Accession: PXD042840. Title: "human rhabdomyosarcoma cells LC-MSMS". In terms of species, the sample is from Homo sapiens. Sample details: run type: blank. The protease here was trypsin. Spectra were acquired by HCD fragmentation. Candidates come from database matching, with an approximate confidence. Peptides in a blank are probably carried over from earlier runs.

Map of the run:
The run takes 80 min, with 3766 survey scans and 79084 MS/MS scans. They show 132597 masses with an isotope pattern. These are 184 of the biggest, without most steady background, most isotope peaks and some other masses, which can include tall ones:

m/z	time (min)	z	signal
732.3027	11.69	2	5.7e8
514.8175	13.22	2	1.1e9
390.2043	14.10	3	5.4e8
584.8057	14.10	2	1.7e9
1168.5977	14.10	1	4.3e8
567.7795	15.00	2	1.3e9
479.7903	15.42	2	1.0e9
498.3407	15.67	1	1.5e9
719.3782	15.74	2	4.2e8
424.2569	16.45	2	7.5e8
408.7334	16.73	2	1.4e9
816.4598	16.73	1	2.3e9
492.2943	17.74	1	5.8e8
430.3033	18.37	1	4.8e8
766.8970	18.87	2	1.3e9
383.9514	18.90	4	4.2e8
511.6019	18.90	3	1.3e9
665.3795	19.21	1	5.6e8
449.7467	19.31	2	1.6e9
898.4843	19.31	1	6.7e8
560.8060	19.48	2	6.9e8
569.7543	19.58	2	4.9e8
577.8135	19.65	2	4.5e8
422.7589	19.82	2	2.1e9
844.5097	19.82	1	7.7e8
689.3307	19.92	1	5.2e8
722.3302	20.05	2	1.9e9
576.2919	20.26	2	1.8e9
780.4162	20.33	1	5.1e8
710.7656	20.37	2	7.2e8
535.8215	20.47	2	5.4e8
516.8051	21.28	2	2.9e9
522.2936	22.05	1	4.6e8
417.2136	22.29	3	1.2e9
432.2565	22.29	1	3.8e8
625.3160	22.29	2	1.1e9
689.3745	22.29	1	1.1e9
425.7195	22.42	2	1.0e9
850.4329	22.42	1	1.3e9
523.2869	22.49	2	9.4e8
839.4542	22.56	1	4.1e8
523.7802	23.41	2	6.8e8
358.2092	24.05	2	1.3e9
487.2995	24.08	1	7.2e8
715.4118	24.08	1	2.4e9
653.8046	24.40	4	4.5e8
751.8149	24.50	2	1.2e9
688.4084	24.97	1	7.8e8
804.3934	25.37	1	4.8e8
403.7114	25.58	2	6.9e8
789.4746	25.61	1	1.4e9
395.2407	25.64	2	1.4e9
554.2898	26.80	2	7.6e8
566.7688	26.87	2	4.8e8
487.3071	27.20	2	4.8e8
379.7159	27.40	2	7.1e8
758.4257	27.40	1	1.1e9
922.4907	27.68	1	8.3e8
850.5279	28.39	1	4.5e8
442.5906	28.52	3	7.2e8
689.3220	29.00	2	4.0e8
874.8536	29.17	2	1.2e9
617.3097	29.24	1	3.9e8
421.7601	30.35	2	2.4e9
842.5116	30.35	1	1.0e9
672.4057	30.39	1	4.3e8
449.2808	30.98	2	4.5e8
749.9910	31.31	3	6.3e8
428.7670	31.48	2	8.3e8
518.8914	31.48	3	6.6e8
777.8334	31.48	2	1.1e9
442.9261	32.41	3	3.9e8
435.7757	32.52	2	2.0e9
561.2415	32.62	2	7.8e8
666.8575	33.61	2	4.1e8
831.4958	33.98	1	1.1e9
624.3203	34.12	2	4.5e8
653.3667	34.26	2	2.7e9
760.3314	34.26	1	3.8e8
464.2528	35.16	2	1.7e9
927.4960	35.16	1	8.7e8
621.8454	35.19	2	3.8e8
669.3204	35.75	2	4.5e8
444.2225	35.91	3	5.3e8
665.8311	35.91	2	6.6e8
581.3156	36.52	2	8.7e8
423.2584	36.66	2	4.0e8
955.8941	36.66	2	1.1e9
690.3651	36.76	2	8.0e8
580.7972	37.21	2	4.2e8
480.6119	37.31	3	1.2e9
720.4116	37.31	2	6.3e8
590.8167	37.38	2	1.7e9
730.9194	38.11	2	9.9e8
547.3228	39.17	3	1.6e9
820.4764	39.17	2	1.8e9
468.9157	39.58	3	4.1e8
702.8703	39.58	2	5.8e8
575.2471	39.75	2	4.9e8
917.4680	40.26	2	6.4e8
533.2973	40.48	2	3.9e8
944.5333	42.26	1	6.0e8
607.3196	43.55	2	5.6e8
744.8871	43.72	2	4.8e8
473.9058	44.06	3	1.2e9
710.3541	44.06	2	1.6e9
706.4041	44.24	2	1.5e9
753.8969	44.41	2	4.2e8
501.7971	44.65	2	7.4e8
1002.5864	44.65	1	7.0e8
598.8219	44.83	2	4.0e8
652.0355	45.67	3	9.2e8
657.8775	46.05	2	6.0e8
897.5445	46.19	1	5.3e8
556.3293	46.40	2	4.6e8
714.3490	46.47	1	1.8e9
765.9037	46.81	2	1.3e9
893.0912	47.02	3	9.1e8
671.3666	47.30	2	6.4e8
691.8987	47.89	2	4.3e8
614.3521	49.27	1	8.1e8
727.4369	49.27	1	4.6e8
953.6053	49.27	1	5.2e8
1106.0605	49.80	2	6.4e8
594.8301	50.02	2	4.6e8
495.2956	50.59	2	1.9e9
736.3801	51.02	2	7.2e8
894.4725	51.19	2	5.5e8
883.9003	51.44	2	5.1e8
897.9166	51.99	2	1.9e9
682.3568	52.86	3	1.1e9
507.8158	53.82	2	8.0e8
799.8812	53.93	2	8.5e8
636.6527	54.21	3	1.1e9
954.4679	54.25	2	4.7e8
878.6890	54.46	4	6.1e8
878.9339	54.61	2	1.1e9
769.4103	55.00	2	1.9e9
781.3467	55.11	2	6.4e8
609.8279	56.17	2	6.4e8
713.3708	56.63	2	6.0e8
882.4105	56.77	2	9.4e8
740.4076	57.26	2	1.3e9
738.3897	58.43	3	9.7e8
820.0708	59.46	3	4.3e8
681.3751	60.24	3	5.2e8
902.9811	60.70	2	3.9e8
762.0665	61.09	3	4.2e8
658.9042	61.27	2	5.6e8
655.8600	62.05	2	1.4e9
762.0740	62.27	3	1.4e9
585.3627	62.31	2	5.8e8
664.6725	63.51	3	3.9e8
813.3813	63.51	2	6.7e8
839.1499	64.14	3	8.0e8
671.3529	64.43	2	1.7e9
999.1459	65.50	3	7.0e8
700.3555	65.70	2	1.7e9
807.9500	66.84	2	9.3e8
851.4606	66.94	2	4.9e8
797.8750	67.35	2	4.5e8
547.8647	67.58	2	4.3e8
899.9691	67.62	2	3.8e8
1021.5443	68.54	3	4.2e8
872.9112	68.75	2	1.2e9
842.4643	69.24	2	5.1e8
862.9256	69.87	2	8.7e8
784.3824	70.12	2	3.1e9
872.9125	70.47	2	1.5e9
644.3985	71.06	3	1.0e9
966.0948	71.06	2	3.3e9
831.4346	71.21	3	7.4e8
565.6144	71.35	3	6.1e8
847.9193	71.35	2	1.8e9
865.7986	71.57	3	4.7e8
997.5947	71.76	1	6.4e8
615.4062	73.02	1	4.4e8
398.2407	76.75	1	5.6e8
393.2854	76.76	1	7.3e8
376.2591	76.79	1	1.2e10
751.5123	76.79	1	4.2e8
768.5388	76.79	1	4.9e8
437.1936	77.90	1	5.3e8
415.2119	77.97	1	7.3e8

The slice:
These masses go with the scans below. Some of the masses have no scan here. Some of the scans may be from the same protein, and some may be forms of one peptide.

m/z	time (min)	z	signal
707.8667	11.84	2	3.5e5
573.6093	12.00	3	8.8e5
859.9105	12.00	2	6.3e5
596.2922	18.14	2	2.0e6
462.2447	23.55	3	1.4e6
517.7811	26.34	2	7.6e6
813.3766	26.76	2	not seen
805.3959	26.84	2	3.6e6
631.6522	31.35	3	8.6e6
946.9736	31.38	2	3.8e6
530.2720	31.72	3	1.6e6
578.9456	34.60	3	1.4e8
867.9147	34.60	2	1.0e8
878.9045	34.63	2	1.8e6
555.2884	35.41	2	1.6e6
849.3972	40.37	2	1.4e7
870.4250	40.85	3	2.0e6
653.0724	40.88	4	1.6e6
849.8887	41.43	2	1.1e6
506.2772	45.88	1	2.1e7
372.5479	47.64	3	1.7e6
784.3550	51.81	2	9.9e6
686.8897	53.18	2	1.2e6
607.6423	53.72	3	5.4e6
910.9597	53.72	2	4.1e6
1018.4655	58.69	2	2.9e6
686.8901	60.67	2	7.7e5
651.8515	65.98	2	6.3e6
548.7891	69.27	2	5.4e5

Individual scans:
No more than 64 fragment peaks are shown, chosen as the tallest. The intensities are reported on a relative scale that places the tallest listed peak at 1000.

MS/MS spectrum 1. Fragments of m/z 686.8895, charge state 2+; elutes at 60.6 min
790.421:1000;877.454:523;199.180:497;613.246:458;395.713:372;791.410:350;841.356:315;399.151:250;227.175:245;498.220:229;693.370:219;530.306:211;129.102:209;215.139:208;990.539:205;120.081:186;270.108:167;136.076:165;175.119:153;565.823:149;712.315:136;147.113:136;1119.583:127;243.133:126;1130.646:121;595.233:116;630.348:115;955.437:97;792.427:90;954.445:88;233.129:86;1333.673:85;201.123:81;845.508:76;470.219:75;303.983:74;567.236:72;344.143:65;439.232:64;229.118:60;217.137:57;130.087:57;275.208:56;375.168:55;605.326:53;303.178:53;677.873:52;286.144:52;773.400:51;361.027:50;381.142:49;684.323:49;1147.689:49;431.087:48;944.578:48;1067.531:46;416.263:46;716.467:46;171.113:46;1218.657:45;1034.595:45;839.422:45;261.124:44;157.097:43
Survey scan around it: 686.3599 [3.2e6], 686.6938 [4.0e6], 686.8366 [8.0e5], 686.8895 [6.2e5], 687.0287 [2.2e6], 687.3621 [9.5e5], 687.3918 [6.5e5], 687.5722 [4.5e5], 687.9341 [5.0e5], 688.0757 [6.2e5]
What each peak is: 147.113 y1 +K; 944.578 y9; 1130.646 y11 +GE; 565.823 y11^2+; 630.348 y12^2+ +E; 243.133 b2 +IE; 129.102 y1-H2O; 130.087 y1-NH3; 605.326 b12-NH3^2+; 215.139 a2; 677.873 prec-H2O^2+
Interpretation: IEGEGSVLQ[Deamidated]AKLK (possible)
Protein: Major vault protein (MVP, Q14764), if the peptide is right

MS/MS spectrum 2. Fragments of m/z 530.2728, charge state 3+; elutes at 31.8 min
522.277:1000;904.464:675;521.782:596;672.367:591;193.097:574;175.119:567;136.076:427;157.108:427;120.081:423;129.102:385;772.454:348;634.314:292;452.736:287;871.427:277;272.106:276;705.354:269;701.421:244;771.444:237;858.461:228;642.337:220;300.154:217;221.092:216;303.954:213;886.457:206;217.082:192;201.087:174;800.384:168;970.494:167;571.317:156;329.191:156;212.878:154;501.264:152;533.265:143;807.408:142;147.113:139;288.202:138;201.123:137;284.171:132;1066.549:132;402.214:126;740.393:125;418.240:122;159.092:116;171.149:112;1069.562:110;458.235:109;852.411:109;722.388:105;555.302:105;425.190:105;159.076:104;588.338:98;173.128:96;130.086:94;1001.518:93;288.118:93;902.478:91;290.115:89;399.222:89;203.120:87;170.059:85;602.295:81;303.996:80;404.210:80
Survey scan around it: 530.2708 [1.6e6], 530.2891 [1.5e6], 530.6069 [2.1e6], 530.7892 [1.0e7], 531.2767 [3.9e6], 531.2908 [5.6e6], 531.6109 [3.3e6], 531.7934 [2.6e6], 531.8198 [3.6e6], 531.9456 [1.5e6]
What each peak is: 147.113 y1 +K; 284.171 y2 +H; 800.384 y7; 871.427 y8 +A; 970.494 y9 +V; 1069.562 y10 +V; 221.092 b2 +GY; 129.102 y1-H2O; 130.086 y1-NH3; 193.097 a2; 136.076 immonium Y
Interpretation: GYAEVVVASENSVHK (probable)
Protein: Cleavage and polyadenylation specificity factor subunit 7 (CPSF7, Q8N684)

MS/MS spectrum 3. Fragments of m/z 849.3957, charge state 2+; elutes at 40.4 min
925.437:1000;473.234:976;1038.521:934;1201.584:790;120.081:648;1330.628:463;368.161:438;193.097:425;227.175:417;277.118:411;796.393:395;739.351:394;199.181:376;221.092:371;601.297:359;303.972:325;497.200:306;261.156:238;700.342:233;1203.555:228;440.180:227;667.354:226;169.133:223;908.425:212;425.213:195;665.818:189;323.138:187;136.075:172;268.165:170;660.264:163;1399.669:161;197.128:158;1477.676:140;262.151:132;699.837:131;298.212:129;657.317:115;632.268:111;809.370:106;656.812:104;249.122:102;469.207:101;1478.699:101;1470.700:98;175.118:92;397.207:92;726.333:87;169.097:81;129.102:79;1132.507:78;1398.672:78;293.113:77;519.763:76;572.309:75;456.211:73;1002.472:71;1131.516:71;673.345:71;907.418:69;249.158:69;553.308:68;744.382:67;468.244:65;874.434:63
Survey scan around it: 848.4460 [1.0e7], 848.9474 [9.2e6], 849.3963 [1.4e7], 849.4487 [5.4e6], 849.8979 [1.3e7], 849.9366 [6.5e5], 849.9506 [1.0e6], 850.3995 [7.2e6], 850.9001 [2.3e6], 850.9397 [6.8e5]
What each peak is: 175.118 y1 +R; 262.151 y2 +S; 425.213 y3 +Y; 553.308 y4 +K; 667.354 y5 +N; 796.393 y6 +E; 925.437 y7 +E; 1038.521 y8 +I; 519.763 y8^2+; 1201.584 y9 +Y; 601.297 y9^2+; 1330.628 y10 +E; 665.818 y10^2+; 739.351 y11^2+ +F; 221.092 b2 +GY; 368.161 b3 +F; 497.200 b4 +E; 660.264 b5 +Y; 907.418 y7-H2O; 656.812 y10-H2O^2+; 193.097 a2; 469.207 a4; 632.268 a5; 249.122 int. FE-CO; 277.118 int. FE; 293.113 int. EY; 440.180 int. YFE; 120.081 immonium F; 136.075 immonium Y; 657.317 y10-H2O^2+ 13C
Interpretation: GYFEYIEENKYSR (confident)
Protein: Heterogeneous nuclear ribonucleoprotein U (HNRNPU, Q00839)

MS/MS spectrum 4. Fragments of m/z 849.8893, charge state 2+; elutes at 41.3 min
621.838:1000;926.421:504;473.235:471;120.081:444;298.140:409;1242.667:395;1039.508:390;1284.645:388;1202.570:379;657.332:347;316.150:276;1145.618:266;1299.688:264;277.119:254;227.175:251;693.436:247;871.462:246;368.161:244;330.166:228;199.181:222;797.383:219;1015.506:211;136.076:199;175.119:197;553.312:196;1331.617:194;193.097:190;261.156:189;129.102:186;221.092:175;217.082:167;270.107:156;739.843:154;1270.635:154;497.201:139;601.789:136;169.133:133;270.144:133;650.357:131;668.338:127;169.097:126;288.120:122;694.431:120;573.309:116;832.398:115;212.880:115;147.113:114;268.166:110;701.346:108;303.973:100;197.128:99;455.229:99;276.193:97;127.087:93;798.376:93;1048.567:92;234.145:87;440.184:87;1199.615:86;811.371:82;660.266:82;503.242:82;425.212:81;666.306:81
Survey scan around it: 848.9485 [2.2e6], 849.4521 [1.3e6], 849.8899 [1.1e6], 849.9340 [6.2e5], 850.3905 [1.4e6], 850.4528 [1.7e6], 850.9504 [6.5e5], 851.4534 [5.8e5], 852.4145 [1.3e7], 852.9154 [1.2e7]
Against scan 3, the neutral mass is about 0.99 Da heavier. The peaks in common include that scan's b2, b3, b4, b5, y1, y3 and y4. Moved by the same mass: scan 3's y5 to 668.338, y6 to 797.383, y7 to 926.421, y8 to 1039.508, y9 to 1202.570.
What each peak is: 175.119 y1 +R; 425.212 y3 +YS; 553.312 y4 +K; 668.338 y5 +N[Deamidated]; 797.383 y6 +E; 926.421 y7 +E; 1039.508 y8 +I; 1202.570 y9 +Y; 601.789 y9^2+; 1331.617 y10 +E; 666.306 y10^2+; 739.843 y11^2+ +F; 221.092 b2 +GY; 368.161 b3 +F; 497.201 b4 +E; 660.266 b5 +Y; 193.097 a2; 440.184 int. YFE; 120.081 immonium F; 136.076 immonium Y
Interpretation: GYFEYIEEN[Deamidated]KYSR (confident)
Protein: Heterogeneous nuclear ribonucleoprotein U (HNRNPU, Q00839)

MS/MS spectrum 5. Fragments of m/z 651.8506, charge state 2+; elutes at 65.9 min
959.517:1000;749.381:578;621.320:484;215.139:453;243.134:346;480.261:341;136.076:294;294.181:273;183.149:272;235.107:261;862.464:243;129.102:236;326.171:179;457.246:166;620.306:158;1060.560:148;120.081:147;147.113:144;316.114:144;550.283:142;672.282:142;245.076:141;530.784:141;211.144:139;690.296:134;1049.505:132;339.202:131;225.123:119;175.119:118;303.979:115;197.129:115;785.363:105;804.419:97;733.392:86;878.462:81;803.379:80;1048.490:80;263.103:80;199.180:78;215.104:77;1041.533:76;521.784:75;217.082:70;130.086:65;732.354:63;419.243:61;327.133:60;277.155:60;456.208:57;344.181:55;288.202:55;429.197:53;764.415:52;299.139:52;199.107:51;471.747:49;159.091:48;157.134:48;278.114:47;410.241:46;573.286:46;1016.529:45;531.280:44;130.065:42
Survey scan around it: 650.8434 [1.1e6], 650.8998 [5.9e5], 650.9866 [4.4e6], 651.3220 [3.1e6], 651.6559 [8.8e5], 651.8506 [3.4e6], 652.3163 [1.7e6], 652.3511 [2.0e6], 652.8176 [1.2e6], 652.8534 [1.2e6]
What each peak is: 175.119 y1 +R; 288.202 y2 +L; 419.243 y3 +M; 550.283 y4 +M; 621.320 y5 +A; 749.381 y6 +Q; 862.464 y7 +L; 959.517 y8 +P; 480.261 y8^2+; 1060.560 y9 +T; 530.784 y9^2+; 243.134 b2 +EL; 344.181 b3 +T; 732.354 y6-NH3; 471.747 y8-NH3^2+; 521.784 y9-H2O^2+; 225.123 b2-H2O; 326.171 b3-H2O; 215.139 a2; 183.149 int. PL-CO; 199.107 int. TP; 211.144 int. PL; 339.202 int. PLQ; 410.241 int. PLQA
Interpretation: ELTPLQAMMLR (confident)
Protein: WW domain-binding protein 11 (WBP11, Q9Y2W2)
Further peaks fit a co-eluting peptide: ETKDTDIVDEAIYYFK/3 at m/z 650.65, with 147.113 y1; 294.181 y2; 457.246 y3; 620.306 y4; 690.296 b6; 733.392 y5; 803.379 b7; 1048.490 y8

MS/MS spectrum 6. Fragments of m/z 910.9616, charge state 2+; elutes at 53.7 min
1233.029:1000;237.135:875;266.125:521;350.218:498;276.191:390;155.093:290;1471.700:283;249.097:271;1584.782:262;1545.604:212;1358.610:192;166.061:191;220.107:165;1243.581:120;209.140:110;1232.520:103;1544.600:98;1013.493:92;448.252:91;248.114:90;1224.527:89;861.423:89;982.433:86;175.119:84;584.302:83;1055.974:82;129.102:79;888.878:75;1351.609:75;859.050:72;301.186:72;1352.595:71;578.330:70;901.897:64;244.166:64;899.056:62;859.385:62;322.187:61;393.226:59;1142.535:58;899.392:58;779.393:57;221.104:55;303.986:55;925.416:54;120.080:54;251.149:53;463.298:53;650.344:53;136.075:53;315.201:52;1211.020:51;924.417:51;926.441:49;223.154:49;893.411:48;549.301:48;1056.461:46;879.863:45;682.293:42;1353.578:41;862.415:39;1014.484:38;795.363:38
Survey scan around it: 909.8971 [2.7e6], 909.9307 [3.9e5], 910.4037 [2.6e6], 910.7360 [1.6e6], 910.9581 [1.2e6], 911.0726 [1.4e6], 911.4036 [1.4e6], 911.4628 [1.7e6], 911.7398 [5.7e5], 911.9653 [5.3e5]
What each peak is: 244.166 y2 +PK; 301.186 y3 +G; 448.252 y4 +F; 549.301 y5 +T; 650.344 y6 +T; 779.393 y7 +E; 1013.493 y9 +SF; 1142.535 y10 +E; 1243.581 y11 +T; 1358.610 y12 +D; 1471.700 y13 +L; 1584.782 y14 +I; 861.423 y15^2+ +H; 237.135 b2 +VH; 350.218 b3 +I; 463.298 b4 +L; 578.330 b5 +D; 129.102 y1-H2O; 209.140 a2; 120.080 immonium F
Interpretation: VHILDTESFETTFGPK (confident)
Protein: Nucleolar GTP-binding protein 2 (GNL2, Q13823)

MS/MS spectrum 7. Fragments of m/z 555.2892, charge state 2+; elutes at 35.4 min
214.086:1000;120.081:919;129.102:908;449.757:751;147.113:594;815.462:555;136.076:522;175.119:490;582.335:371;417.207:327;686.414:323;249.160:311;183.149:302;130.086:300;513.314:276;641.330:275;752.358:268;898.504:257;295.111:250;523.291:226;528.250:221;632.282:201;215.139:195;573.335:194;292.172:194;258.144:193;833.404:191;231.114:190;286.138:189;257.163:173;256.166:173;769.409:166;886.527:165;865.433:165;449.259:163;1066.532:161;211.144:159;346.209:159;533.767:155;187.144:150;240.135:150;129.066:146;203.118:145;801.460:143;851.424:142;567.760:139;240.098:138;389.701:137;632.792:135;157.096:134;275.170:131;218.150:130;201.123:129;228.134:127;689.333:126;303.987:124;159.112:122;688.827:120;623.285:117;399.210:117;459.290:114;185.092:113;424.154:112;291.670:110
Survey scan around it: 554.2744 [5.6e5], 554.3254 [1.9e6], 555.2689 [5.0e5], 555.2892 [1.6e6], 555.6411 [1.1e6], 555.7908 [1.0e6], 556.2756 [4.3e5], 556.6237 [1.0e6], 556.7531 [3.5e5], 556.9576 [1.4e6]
What each peak is: 147.113 y1 +K; 275.170 y2 +Q; 346.209 y3 +A; 459.290 y4 +L; 573.335 y5 +N; 686.414 y6 +L; 815.462 y7 +E; 295.111 b2 +FM[Oxidation]; 424.154 b3 +E; 129.102 y1-H2O; 130.086 y1-NH3; 258.144 y2-NH3; 898.504 y8-CH4SO; 231.114 b2-CH4SO; 523.291 prec-CH4SO^2+; 120.081 immonium F
Interpretation: FM[Oxidation]ELNLAQK (confident)
Protein: Prefoldin subunit 3 (VBP1, P61758)

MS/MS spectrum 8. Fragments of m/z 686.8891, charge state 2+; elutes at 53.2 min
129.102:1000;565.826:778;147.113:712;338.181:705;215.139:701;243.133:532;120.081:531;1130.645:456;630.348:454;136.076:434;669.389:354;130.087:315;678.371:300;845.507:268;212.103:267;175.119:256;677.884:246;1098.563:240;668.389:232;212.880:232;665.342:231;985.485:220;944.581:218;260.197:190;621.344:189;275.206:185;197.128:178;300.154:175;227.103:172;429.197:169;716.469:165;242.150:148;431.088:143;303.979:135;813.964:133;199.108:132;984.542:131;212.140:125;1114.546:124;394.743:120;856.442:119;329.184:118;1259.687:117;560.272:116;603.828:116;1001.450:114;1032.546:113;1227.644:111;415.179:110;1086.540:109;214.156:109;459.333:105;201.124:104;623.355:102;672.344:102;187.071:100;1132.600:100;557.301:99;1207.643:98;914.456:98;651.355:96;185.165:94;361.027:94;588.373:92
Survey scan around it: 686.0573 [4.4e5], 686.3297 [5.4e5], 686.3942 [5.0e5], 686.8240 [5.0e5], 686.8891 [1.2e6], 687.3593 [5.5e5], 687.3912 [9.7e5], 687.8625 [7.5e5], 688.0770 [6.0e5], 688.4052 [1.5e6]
What each peak is: 147.113 y1 +K; 260.197 y2 +L; 459.333 y4 +AK; 588.373 y5 +Q[Deamidated]; 944.581 y9; 1130.645 y11 +GE; 565.826 y11^2+; 1259.687 y12 +E; 630.348 y12^2+; 243.133 b2 +IE; 300.154 b3 +G; 429.197 b4 +E; 914.456 b9; 985.485 b10 +A; 557.301 b11^2+ +K; 129.102 y1-H2O; 130.087 y1-NH3; 621.344 y12-H2O^2+; 215.139 a2; 677.884 prec-H2O^2+; 678.371 prec-NH3^2+; 187.071 int. EG; 329.184 int. Q[Deamidated]AK
Interpretation: IEGEGSVLQ[Deamidated]AKLK (confident)
Protein: Major vault protein (MVP, Q14764)

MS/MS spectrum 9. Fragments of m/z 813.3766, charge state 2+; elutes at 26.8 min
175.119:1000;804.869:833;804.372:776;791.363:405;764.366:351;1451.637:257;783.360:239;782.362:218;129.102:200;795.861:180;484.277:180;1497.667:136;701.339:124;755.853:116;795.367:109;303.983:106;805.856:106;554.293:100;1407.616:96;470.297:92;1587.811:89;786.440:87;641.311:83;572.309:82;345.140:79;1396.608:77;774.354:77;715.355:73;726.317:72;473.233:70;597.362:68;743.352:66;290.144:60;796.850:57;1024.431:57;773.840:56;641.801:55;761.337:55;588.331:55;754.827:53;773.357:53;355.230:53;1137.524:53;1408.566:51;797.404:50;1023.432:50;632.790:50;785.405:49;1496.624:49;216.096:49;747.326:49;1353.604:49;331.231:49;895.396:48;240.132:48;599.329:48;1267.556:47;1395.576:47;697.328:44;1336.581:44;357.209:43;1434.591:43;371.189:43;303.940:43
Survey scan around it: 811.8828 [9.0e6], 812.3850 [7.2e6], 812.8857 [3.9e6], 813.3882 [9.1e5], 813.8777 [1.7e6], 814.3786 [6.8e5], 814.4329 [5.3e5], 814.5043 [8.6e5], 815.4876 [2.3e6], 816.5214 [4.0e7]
What each peak is: 175.119 y1 +R; 290.144 y2 +D; 641.311 y10^2+; 216.096 b2 +TN; 345.140 b3 +E; 473.233 b4 +K; 572.309 b5 +V; 1336.581 b11; 1451.637 b12 +D; 726.317 b12^2+; 632.790 y10-NH3^2+; 697.328 y11-NH3^2+; 554.293 b5-H2O; 1434.591 b12-NH3; 804.372 prec-H2O^2+; 804.869 prec-NH3^2+; 357.209 int. EKV; 371.189 int. LQE; 484.277 int. LQEL
Interpretation: TNEKVELQELNDR + a calcium ion in place of two protons (+37.947 Da) (site open) (probable)
Protein: Vimentin (VIM, P08670) (or a close relative)

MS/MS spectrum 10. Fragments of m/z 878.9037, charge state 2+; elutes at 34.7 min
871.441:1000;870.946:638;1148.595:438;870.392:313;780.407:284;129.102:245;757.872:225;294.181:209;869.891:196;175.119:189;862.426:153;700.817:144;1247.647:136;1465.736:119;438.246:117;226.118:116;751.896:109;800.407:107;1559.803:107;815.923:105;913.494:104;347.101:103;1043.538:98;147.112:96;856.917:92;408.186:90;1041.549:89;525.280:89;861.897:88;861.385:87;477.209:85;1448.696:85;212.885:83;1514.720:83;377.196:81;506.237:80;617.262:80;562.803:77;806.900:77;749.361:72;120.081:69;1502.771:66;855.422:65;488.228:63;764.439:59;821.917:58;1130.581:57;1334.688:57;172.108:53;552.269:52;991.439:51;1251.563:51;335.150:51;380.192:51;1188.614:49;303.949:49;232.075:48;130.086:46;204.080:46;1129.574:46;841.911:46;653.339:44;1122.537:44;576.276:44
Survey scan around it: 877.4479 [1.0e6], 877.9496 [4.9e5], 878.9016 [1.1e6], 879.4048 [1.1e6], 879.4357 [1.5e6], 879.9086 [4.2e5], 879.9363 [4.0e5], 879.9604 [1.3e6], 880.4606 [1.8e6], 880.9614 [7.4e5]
What each peak is: 175.119 y1 +R; 377.196 y3 +MA; 506.237 y4 +E; 1251.563 b10; 488.228 y4-H2O; 991.439 y8-NH3; 869.891 prec-H2O^2+; 870.392 prec-NH3^2+
Interpretation: LQDEIQNMKEEMAR plus a sodium ion in place of a proton (+21.982 Da), site not determined (possible)
Protein: Vimentin (VIM, P08670), if the peptide is right

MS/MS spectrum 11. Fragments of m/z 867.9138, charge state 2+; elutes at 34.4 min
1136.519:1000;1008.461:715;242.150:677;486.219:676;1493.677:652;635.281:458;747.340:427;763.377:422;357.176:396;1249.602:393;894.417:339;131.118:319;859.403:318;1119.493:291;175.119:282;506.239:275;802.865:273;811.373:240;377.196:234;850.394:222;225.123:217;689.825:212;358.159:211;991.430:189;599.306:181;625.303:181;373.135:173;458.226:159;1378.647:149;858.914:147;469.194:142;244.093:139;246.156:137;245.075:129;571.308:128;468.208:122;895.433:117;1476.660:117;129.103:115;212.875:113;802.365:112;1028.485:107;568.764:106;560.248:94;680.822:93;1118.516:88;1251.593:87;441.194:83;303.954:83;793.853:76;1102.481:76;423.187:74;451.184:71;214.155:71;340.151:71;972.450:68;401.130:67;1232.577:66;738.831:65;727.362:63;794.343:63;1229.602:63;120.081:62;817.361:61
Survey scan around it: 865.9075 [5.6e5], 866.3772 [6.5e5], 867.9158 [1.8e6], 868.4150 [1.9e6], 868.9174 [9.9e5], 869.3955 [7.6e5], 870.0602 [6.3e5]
What each peak is: 175.119 y1 +R; 246.156 y2 +A; 377.196 y3 +M; 506.239 y4 +E; 635.281 y5 +E; 763.377 y6 +K; 894.417 y7 +M; 1008.461 y8 +N; 1136.519 y9 +Q; 568.764 y9^2+; 1249.602 y10 +I; 625.303 y10^2+; 1378.647 y11 +E; 689.825 y11^2+; 1493.677 y12 +D; 747.340 y12^2+; 811.373 y13^2+ +Q; 242.150 b2 +LQ; 357.176 b3 +D; 486.219 b4 +E; 599.306 b5 +I; 727.362 b6 +Q; 972.450 b8 +NM; 991.430 y8-NH3; 1118.516 y9-H2O; 1119.493 y9-NH3; 560.248 y9-NH3^2+; 1232.577 y10-NH3; 680.822 y11-H2O^2+; 738.831 y12-NH3^2+; 802.365 y13-H2O^2+; 225.123 b2-NH3; 340.151 b3-NH3; 468.208 b4-H2O; 469.194 b4-NH3; 214.155 a2; 458.226 a4; 571.308 a5; 858.914 prec-H2O^2+; 859.403 prec-NH3^2+; 244.093 int. QD; 245.075 int. DE; 358.159 int. DEI; 373.135 int. QDE
Interpretation: LQDEIQNMKEEMAR (confident)
Protein: Vimentin (VIM, P08670)

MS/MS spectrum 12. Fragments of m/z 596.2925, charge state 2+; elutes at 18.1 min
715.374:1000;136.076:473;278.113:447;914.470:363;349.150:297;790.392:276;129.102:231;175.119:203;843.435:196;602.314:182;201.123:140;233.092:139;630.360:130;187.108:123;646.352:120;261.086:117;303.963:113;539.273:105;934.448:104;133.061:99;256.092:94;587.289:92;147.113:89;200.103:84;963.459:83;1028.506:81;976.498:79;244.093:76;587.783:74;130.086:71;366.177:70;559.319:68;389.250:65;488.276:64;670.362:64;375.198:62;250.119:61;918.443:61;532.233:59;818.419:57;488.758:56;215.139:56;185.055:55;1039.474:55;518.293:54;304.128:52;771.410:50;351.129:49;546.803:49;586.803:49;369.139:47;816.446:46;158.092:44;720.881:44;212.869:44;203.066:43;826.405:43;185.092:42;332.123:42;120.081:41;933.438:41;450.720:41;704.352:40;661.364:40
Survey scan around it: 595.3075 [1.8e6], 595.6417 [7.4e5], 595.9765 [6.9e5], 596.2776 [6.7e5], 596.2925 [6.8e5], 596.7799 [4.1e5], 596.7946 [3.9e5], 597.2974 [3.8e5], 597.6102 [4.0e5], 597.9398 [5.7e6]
What each peak is: none
Interpretation: unassigned

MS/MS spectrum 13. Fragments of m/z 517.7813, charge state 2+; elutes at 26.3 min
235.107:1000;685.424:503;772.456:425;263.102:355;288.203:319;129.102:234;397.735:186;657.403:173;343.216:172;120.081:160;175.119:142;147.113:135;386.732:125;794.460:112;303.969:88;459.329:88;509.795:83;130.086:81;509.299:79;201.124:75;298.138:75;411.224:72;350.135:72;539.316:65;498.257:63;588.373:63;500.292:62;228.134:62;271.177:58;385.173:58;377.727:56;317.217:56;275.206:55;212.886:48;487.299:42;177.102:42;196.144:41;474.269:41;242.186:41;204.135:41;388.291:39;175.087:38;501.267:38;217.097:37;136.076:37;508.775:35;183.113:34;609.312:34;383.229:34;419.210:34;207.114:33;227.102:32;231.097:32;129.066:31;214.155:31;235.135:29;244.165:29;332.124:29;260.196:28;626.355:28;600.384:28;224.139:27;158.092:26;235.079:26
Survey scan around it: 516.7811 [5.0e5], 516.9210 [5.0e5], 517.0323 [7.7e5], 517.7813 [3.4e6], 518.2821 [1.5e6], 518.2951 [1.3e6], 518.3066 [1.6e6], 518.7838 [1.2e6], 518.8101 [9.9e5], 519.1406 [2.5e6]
What each peak is: 147.113 y1 +K; 275.206 y2 +K; 388.291 y3 +L; 459.329 y4 +A; 588.373 y5 +E; 685.424 y6 +P; 343.216 y6^2+; 772.456 y7 +S; 386.732 y7^2+; 263.102 b2 +DF; 350.135 b3 +S; 129.102 y1-H2O; 130.086 y1-NH3; 377.727 y7-H2O^2+; 332.124 b3-H2O; 235.107 a2; 508.775 prec-H2O^2+; 227.102 int. PE; 242.186 int. LK; 298.138 int. PEA; 385.173 int. SPEA; 411.224 int. PEAL; 539.316 int. PEALK; 120.081 immonium F
Interpretation: DFSPEALKK (confident)
Protein: Eukaryotic translation initiation factor 3 subunit H (EIF3H, O15372)
Further peaks fit a co-eluting peptide: QLHGLLQAR/2 at m/z 518.31, with 175.119 y1; 487.299 y4; 600.384 y5; 657.403 y6; 794.460 y7

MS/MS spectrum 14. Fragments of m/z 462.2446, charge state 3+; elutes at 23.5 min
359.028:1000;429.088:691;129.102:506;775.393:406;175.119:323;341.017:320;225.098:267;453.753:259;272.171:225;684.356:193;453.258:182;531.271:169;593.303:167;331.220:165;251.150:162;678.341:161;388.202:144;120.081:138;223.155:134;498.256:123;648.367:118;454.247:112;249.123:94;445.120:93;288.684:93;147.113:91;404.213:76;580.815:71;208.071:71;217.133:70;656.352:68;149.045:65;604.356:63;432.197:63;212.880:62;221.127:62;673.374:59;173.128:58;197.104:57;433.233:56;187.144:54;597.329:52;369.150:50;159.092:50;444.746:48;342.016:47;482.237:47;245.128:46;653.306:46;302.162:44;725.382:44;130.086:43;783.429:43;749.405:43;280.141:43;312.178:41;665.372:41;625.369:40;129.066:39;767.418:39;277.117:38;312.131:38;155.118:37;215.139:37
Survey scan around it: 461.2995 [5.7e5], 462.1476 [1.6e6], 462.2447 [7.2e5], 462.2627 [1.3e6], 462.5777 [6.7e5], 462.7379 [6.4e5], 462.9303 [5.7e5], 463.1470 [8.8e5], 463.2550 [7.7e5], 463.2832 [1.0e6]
What each peak is: 175.119 y1 +R; 272.171 y2 +P; 531.271 y4 +VC[Carbamidomethyl]; 678.341 y5 +F; 775.393 y6 +P; 388.202 y6^2+; 580.815 y10^2+; 433.233 y11^3+ +H; 225.098 b2 +SH; 312.131 b3 +S; 369.150 b4 +G; 482.237 b5 +L; 593.303 b6-NH3; 197.104 a2; 120.081 immonium F
Interpretation: SHSGLKPFVC[Carbamidomethyl]PR (confident)
Protein: Zinc finger protein 787 (ZNF787, Q6DD87)

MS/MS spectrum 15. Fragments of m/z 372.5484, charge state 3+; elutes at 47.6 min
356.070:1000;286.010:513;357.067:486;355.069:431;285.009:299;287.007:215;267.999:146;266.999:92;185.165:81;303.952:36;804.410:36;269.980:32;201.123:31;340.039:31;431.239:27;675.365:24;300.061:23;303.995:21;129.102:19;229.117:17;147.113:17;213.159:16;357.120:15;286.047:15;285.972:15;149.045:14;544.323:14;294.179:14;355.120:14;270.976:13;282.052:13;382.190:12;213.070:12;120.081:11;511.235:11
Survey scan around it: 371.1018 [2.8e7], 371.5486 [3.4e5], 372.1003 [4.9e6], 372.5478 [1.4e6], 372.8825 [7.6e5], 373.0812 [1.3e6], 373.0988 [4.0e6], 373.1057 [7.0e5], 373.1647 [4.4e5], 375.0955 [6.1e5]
What each peak is: 147.113 y1 +K; 294.179 y2 +F; 431.239 y3 +H; 544.323 y4 +I; 675.365 y5 +M; 804.410 y6 +E; 213.159 b2 +VI; 129.102 y1-H2O; 185.165 a2; 120.081 immonium F
Interpretation: VIVEMIHFK (probable)
Protein: Stanniocalcin-2 (STC2, O76061)

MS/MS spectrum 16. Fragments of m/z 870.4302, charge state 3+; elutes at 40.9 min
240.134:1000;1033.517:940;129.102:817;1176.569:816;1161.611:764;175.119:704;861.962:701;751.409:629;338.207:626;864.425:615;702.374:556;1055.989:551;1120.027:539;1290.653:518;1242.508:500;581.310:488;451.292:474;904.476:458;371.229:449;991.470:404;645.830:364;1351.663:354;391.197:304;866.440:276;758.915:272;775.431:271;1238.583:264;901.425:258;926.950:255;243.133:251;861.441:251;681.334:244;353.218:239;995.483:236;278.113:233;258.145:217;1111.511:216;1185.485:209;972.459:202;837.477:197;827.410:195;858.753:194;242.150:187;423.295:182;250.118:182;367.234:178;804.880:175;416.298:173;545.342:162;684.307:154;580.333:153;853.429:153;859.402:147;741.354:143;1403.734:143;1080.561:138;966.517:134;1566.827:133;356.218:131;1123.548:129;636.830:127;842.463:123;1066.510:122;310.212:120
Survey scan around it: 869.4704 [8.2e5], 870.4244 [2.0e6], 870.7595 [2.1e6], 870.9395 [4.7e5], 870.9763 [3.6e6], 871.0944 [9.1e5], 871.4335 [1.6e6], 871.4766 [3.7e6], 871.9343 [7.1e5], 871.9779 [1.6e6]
What each peak is: 175.119 y1 +R; 751.409 y6; 866.440 y7 +N[Deamidated]; 995.483 y8 +E; 1066.510 y9 +A; 804.880 y13^2+; 861.441 y14^2+ +L; 926.950 y15^2+ +M; 991.470 y16^2+ +E; 1055.989 y17^2+ +E; 1120.027 y18^2+ +Q; 1176.569 y19^2+ +L; 827.410 y20^3+ +K; 258.145 b2 +EK; 371.229 b3 +L; 1111.511 y18-NH3^2+; 240.134 b2-H2O; 353.218 b3-H2O; 864.425 prec-H2O^3+
Interpretation: EKLQEEMLQREEAEN[Deamidated]TLQSFR (probable)
Protein: Vimentin (VIM, P08670)

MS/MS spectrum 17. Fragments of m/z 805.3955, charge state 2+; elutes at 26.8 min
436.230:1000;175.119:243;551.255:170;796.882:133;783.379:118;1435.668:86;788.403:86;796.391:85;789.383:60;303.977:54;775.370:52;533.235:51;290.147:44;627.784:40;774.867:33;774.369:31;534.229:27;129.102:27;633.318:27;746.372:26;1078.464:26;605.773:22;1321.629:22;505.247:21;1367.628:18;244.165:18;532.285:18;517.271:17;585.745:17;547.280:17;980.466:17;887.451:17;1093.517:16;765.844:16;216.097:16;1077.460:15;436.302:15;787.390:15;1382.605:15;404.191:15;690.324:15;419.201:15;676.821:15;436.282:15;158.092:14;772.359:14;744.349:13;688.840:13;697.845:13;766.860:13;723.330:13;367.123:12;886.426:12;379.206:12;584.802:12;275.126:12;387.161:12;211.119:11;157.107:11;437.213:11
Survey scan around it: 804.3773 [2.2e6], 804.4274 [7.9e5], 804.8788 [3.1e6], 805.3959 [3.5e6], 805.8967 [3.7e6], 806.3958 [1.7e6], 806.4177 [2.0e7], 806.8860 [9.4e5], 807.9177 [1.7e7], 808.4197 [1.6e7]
Against scan 9, this peptide measures about 15.96 Da lighter. Recurring here: that scan's b2, y1 and y2. Shifted by that mass: scan 9's b12 to 1435.668.
What each peak is: 175.119 y1 +R; 290.147 y2 +D; 404.191 y3 +N; 517.271 y4 +L; 774.369 y6 +QE; 887.451 y7 +L; 697.845 y11^2+; 216.097 b2 +TN; 367.123 b3 +E[Cation:Na]; 723.330 b6 +KVE; 1093.517 b9 +LQE; 1435.668 b12 +LND; 157.107 y1-H2O; 158.092 y1-NH3; 387.161 y3-NH3; 688.840 y11-H2O^2+; 796.391 prec-H2O^2+; 796.882 prec-NH3^2+
Interpretation: TNEKVELQELNDR with a sodium ion in place of a proton (+21.982 Da); the site is not settled (probable)
Protein: Vimentin (VIM, P08670) (or a close relative)

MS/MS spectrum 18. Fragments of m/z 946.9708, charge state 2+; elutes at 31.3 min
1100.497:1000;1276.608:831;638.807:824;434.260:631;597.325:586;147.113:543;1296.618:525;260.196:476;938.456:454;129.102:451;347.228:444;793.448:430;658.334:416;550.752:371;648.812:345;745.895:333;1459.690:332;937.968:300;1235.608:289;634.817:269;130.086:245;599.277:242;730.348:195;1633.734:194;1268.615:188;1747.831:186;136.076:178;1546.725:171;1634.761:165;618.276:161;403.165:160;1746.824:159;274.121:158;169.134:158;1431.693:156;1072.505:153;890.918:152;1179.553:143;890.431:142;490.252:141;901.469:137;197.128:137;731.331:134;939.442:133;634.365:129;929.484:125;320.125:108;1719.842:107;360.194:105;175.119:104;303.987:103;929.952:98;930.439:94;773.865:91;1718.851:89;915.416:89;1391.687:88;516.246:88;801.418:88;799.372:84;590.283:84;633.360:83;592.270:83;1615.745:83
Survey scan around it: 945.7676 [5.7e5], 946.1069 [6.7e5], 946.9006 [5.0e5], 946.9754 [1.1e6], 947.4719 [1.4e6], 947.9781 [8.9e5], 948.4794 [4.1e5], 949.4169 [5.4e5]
What each peak is: 147.113 y1 +K; 260.196 y2 +L; 347.228 y3 +S; 434.260 y4 +S; 597.325 y5 +Y; 793.448 y7 +PV; 1235.608 y11; 745.895 y13^2+ +VR; 890.431 y15^2+ +C[Carbamidomethyl]E; 274.121 b2 +IC[Carbamidomethyl]; 403.165 b3 +E; 658.334 b5 +VR; 915.416 b7 +PC[Carbamidomethyl]; 1100.497 b9 +GQ; 550.752 b9^2+; 599.277 b10^2+ +P; 1296.618 b11 +V; 648.812 b11^2+; 1459.690 b12 +Y; 730.348 b12^2+; 1546.725 b13 +S; 773.865 b13^2+; 1633.734 b14 +S; 1746.824 b15 +L; 129.102 y1-H2O; 130.086 y1-NH3; 801.418 y14-H2O^2+; 1179.553 b10-H2O; 1615.745 b14-H2O; 1072.505 a9; 1431.693 a12; 937.968 prec-H2O^2+; 938.456 prec-NH3^2+; 169.134 int. PV-CO; 197.128 int. PV; 360.194 int. PVY; 136.076 immonium Y; 1747.831 b15 13C
Interpretation: IC[Carbamidomethyl]EVRPC[Carbamidomethyl]GQPVYSSLK (confident)
Protein: CCN family member 1 (CCN1, O00622)

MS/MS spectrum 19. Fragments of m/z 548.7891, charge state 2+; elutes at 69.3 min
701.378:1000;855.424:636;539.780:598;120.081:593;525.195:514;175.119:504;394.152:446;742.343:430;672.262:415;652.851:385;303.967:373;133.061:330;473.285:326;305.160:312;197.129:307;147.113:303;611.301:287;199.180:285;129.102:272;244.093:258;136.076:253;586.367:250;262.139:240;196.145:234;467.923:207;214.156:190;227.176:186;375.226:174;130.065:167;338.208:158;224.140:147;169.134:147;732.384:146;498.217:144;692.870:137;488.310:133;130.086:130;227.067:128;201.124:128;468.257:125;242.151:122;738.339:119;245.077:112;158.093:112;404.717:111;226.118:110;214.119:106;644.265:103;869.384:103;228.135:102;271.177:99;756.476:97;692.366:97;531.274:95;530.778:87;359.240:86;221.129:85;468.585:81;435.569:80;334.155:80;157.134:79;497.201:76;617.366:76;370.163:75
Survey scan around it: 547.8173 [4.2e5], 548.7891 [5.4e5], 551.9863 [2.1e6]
What each peak is: 370.163 y3 +SLE[Cation:Na]; 498.217 y4 +Q; 611.301 y5 +L; 742.343 y6 +M; 855.424 y7 +L; 242.151 b2 +QL; 224.140 b2-H2O; 338.208 b3-NH3; 214.156 a2; 539.780 prec-H2O^2+
Interpretation: QLLMLQSLE with a sodium ion in place of a proton (+21.982 Da) (unlocalised) (likely)
Protein: AP-2 complex subunit sigma (AP2S1, P53680), if the peptide is right

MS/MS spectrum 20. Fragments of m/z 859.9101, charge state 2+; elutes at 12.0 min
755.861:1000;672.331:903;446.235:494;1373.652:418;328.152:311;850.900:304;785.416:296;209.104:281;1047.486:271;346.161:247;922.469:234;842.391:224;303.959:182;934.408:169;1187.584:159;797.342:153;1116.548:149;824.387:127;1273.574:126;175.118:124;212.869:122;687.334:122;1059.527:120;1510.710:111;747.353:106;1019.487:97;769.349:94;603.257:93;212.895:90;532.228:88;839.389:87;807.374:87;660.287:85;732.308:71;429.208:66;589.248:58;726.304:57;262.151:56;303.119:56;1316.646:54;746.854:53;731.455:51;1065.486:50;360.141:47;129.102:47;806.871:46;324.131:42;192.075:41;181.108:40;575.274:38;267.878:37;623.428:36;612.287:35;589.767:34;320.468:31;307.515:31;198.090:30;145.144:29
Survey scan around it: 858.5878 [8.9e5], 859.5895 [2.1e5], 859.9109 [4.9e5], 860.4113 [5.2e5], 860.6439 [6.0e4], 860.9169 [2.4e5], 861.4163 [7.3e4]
What each peak is: 175.118 y1 +R; 262.151 y2 +S; 446.235 y4 +PS; 575.274 y5 +E; 672.331 y6 +P; 785.416 y7 +L; 922.469 y8 +H; 1059.527 y9 +H; 1116.548 y10 +G; 1187.584 y11 +A; 1316.646 y12 +E; 1373.652 y13 +G; 687.334 y13^2+; 1510.710 y14 +H; 755.861 y14^2+; 824.387 y15^2+ +H; 209.104 b2 +AH; 346.161 b3 +H; 532.228 b5 +GE; 603.257 b6 +A; 660.287 b7 +G; 797.342 b8 +H; 934.408 b9 +H; 1047.486 b10 +L; 1273.574 b12 +PE; 429.208 y4-NH3; 746.854 y14-H2O^2+; 747.353 y14-NH3^2+; 328.152 b3-H2O; 181.108 a2; 769.349 a8; 1019.487 a10; 850.900 prec-H2O^2+; 324.131 int. HGE
Interpretation: AHHGEAGHHLPEPSSR (confident)
Protein: Stanniocalcin-2 (STC2, O76061)

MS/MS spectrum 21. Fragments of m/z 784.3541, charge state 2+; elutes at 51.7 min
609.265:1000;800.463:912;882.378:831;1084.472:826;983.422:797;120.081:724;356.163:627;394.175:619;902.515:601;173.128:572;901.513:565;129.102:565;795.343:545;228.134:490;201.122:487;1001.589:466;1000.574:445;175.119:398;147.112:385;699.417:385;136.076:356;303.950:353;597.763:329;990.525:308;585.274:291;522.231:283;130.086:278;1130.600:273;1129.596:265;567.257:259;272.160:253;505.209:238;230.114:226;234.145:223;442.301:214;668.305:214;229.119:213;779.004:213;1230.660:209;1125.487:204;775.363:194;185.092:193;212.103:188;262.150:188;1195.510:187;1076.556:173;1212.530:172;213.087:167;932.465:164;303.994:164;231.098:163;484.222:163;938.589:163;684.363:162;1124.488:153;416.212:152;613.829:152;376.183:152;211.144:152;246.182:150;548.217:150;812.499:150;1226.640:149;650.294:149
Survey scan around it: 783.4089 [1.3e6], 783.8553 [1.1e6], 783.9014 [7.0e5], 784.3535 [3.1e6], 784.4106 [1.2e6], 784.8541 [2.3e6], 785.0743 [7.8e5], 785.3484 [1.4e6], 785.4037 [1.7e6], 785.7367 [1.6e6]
What each peak is: none
Interpretation: unknown

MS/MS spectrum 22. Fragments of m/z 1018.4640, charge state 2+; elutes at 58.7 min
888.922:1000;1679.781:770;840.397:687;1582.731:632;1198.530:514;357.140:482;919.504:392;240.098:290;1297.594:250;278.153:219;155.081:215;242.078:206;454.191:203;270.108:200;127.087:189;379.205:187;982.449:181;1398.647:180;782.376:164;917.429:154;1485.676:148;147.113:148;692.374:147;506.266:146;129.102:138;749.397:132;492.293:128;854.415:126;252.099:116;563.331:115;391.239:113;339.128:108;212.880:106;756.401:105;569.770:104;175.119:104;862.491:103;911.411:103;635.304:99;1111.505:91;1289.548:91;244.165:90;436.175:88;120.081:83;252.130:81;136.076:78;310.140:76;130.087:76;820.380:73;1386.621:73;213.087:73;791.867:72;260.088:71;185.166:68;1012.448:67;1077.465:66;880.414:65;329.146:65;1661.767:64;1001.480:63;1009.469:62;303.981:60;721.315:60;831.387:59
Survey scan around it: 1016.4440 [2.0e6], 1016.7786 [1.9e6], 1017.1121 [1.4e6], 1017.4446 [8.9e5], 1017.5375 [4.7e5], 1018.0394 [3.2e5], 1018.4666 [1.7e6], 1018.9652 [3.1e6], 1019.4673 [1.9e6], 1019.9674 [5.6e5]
What each peak is: 147.113 y1 +K; 278.153 y2 +M; 391.239 y3 +I; 506.266 y4 +D; 635.304 y5 +E; 782.376 y6 +F; 911.411 y7 +E; 982.449 y8 +A; 1111.505 y9 +E; 1198.530 y10 +S; 1297.594 y11 +V; 1398.647 y12 +T; 1485.676 y13 +S; 1582.731 y14 +P; 791.867 y14^2+; 1679.781 y15 +P; 840.397 y15^2+; 888.922 y16^2+ +P; 917.429 y17^2+ +G; 260.088 b3 +DSG; 357.140 b4 +P; 454.191 b5 +P; 129.102 y1-H2O; 130.087 y1-NH3; 1661.767 y15-H2O; 831.387 y15-H2O^2+; 880.414 y16-NH3^2+; 242.078 b3-H2O; 339.128 b4-H2O; 436.175 b5-H2O; 721.315 b8-H2O; 820.380 b9-H2O; 329.146 a4; 1009.469 prec-H2O^2+; 127.087 int. GP-CO; 155.081 int. GP; 120.081 immonium F
Interpretation: DSGPPPSTVSEAEFEDIMK (confident)
Protein: Cleavage and polyadenylation specificity factor subunit 7 (CPSF7, Q8N684)

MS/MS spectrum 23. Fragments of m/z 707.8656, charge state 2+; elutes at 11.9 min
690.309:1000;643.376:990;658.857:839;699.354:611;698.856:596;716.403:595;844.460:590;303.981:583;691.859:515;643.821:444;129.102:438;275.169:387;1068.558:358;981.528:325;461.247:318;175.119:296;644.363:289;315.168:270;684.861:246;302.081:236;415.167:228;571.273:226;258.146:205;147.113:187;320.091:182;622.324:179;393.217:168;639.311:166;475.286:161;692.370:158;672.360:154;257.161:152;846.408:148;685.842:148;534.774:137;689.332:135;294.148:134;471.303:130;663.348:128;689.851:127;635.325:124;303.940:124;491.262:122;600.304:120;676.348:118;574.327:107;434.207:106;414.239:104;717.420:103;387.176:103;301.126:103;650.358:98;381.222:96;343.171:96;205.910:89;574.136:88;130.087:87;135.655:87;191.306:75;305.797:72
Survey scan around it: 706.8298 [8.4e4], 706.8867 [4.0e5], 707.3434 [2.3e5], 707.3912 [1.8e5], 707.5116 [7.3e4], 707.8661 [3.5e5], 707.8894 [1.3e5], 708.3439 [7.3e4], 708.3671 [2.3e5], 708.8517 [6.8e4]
What each peak is: 175.119 y1 +R; 461.247 y4 +ASQ; 574.327 y5 +I; 716.403 y7 +AA; 844.460 y8 +Q; 981.528 y9 +H; 491.262 y9^2+; 1068.558 y10 +S; 534.774 y10^2+; 600.304 y11^2+ +M; 643.821 y12^2+ +S; 434.207 b4; 571.273 b5 +H; 698.856 prec-H2O^2+; 699.354 prec-NH3^2+
Interpretation: KSMSHQAAIASQR (confident)
Protein: Vacuolar protein sorting-associated protein 26B (VPS26B, Q4G0F5)

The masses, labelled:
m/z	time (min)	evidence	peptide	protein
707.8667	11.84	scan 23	KSMSHQAAIASQR	VPS26B
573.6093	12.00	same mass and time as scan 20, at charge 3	AHHGEAGHHLPEPSSR	STC2
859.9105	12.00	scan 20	AHHGEAGHHLPEPSSR	STC2
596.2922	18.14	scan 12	no label	-
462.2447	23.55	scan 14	SHSGLKPFVC[Carbamidomethyl]PR	ZNF787
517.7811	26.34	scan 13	DFSPEALKK	EIF3H
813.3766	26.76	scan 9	TNEKVELQELNDR and a calcium ion in place of two protons (+37.947 Da), position not fixed by the fragments	VIM (or a close relative)
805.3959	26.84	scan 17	TNEKVELQELNDR with a sodium ion in place of a proton (+21.982 Da) (unlocalised)	VIM (or a close relative)
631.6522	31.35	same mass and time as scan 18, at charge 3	IC[Carbamidomethyl]EVRPC[Carbamidomethyl]GQPVYSSLK	CCN1
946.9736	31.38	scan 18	IC[Carbamidomethyl]EVRPC[Carbamidomethyl]GQPVYSSLK	CCN1
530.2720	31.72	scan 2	GYAEVVVASENSVHK	CPSF7
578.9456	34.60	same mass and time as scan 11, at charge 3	LQDEIQNMKEEMAR	VIM
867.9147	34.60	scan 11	LQDEIQNMKEEMAR	VIM
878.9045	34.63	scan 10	LQDEIQNMKEEMAR with a sodium ion in place of a proton (+21.982 Da) (unlocalised) (only a guess)	VIM, if the peptide is right
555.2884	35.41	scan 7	FM[Oxidation]ELNLAQK	VBP1
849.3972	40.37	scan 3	GYFEYIEENKYSR	HNRNPU
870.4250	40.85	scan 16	EKLQEEMLQREEAEN[Deamidated]TLQSFR	VIM
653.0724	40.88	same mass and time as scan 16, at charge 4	EKLQEEMLQREEAEN[Deamidated]TLQSFR	VIM
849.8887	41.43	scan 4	GYFEYIEEN[Deamidated]KYSR	HNRNPU
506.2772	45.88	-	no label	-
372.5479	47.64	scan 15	VIVEMIHFK	STC2
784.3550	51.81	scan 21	no label	-
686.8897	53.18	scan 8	IEGEGSVLQ[Deamidated]AKLK	MVP
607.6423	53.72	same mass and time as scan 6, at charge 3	VHILDTESFETTFGPK	GNL2
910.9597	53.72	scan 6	VHILDTESFETTFGPK	GNL2
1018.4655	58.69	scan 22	DSGPPPSTVSEAEFEDIMK	CPSF7
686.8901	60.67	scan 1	IEGEGSVLQ[Deamidated]AKLK (uncertain)	MVP, if the peptide is right
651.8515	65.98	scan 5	ELTPLQAMMLR	WBP11
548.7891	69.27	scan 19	QLLMLQSLE plus a sodium ion in place of a proton (+21.982 Da), site not determined (uncertain)	AP2S1, if the peptide is right

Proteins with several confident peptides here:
- Scans 2 and 22: 2 peptides of Cleavage and polyadenylation specificity factor subunit 7 (CPSF7, Q8N684). These scans cover residues 126-140 and 324-342 of its 471 residues.
- Scans 9, 11, 16 and 17: 3 peptides of Vimentin (VIM, P08670). These scans cover residues 101-113, 187-207 and 365-378 of its 466 residues. 1 of the peptides could also come from a close relative. Scan 10 may belong here too.
- Scans 15 and 20: 2 peptides of Stanniocalcin-2 (STC2, O76061). These scans cover residues 155-163 and 237-252 of its 302 residues.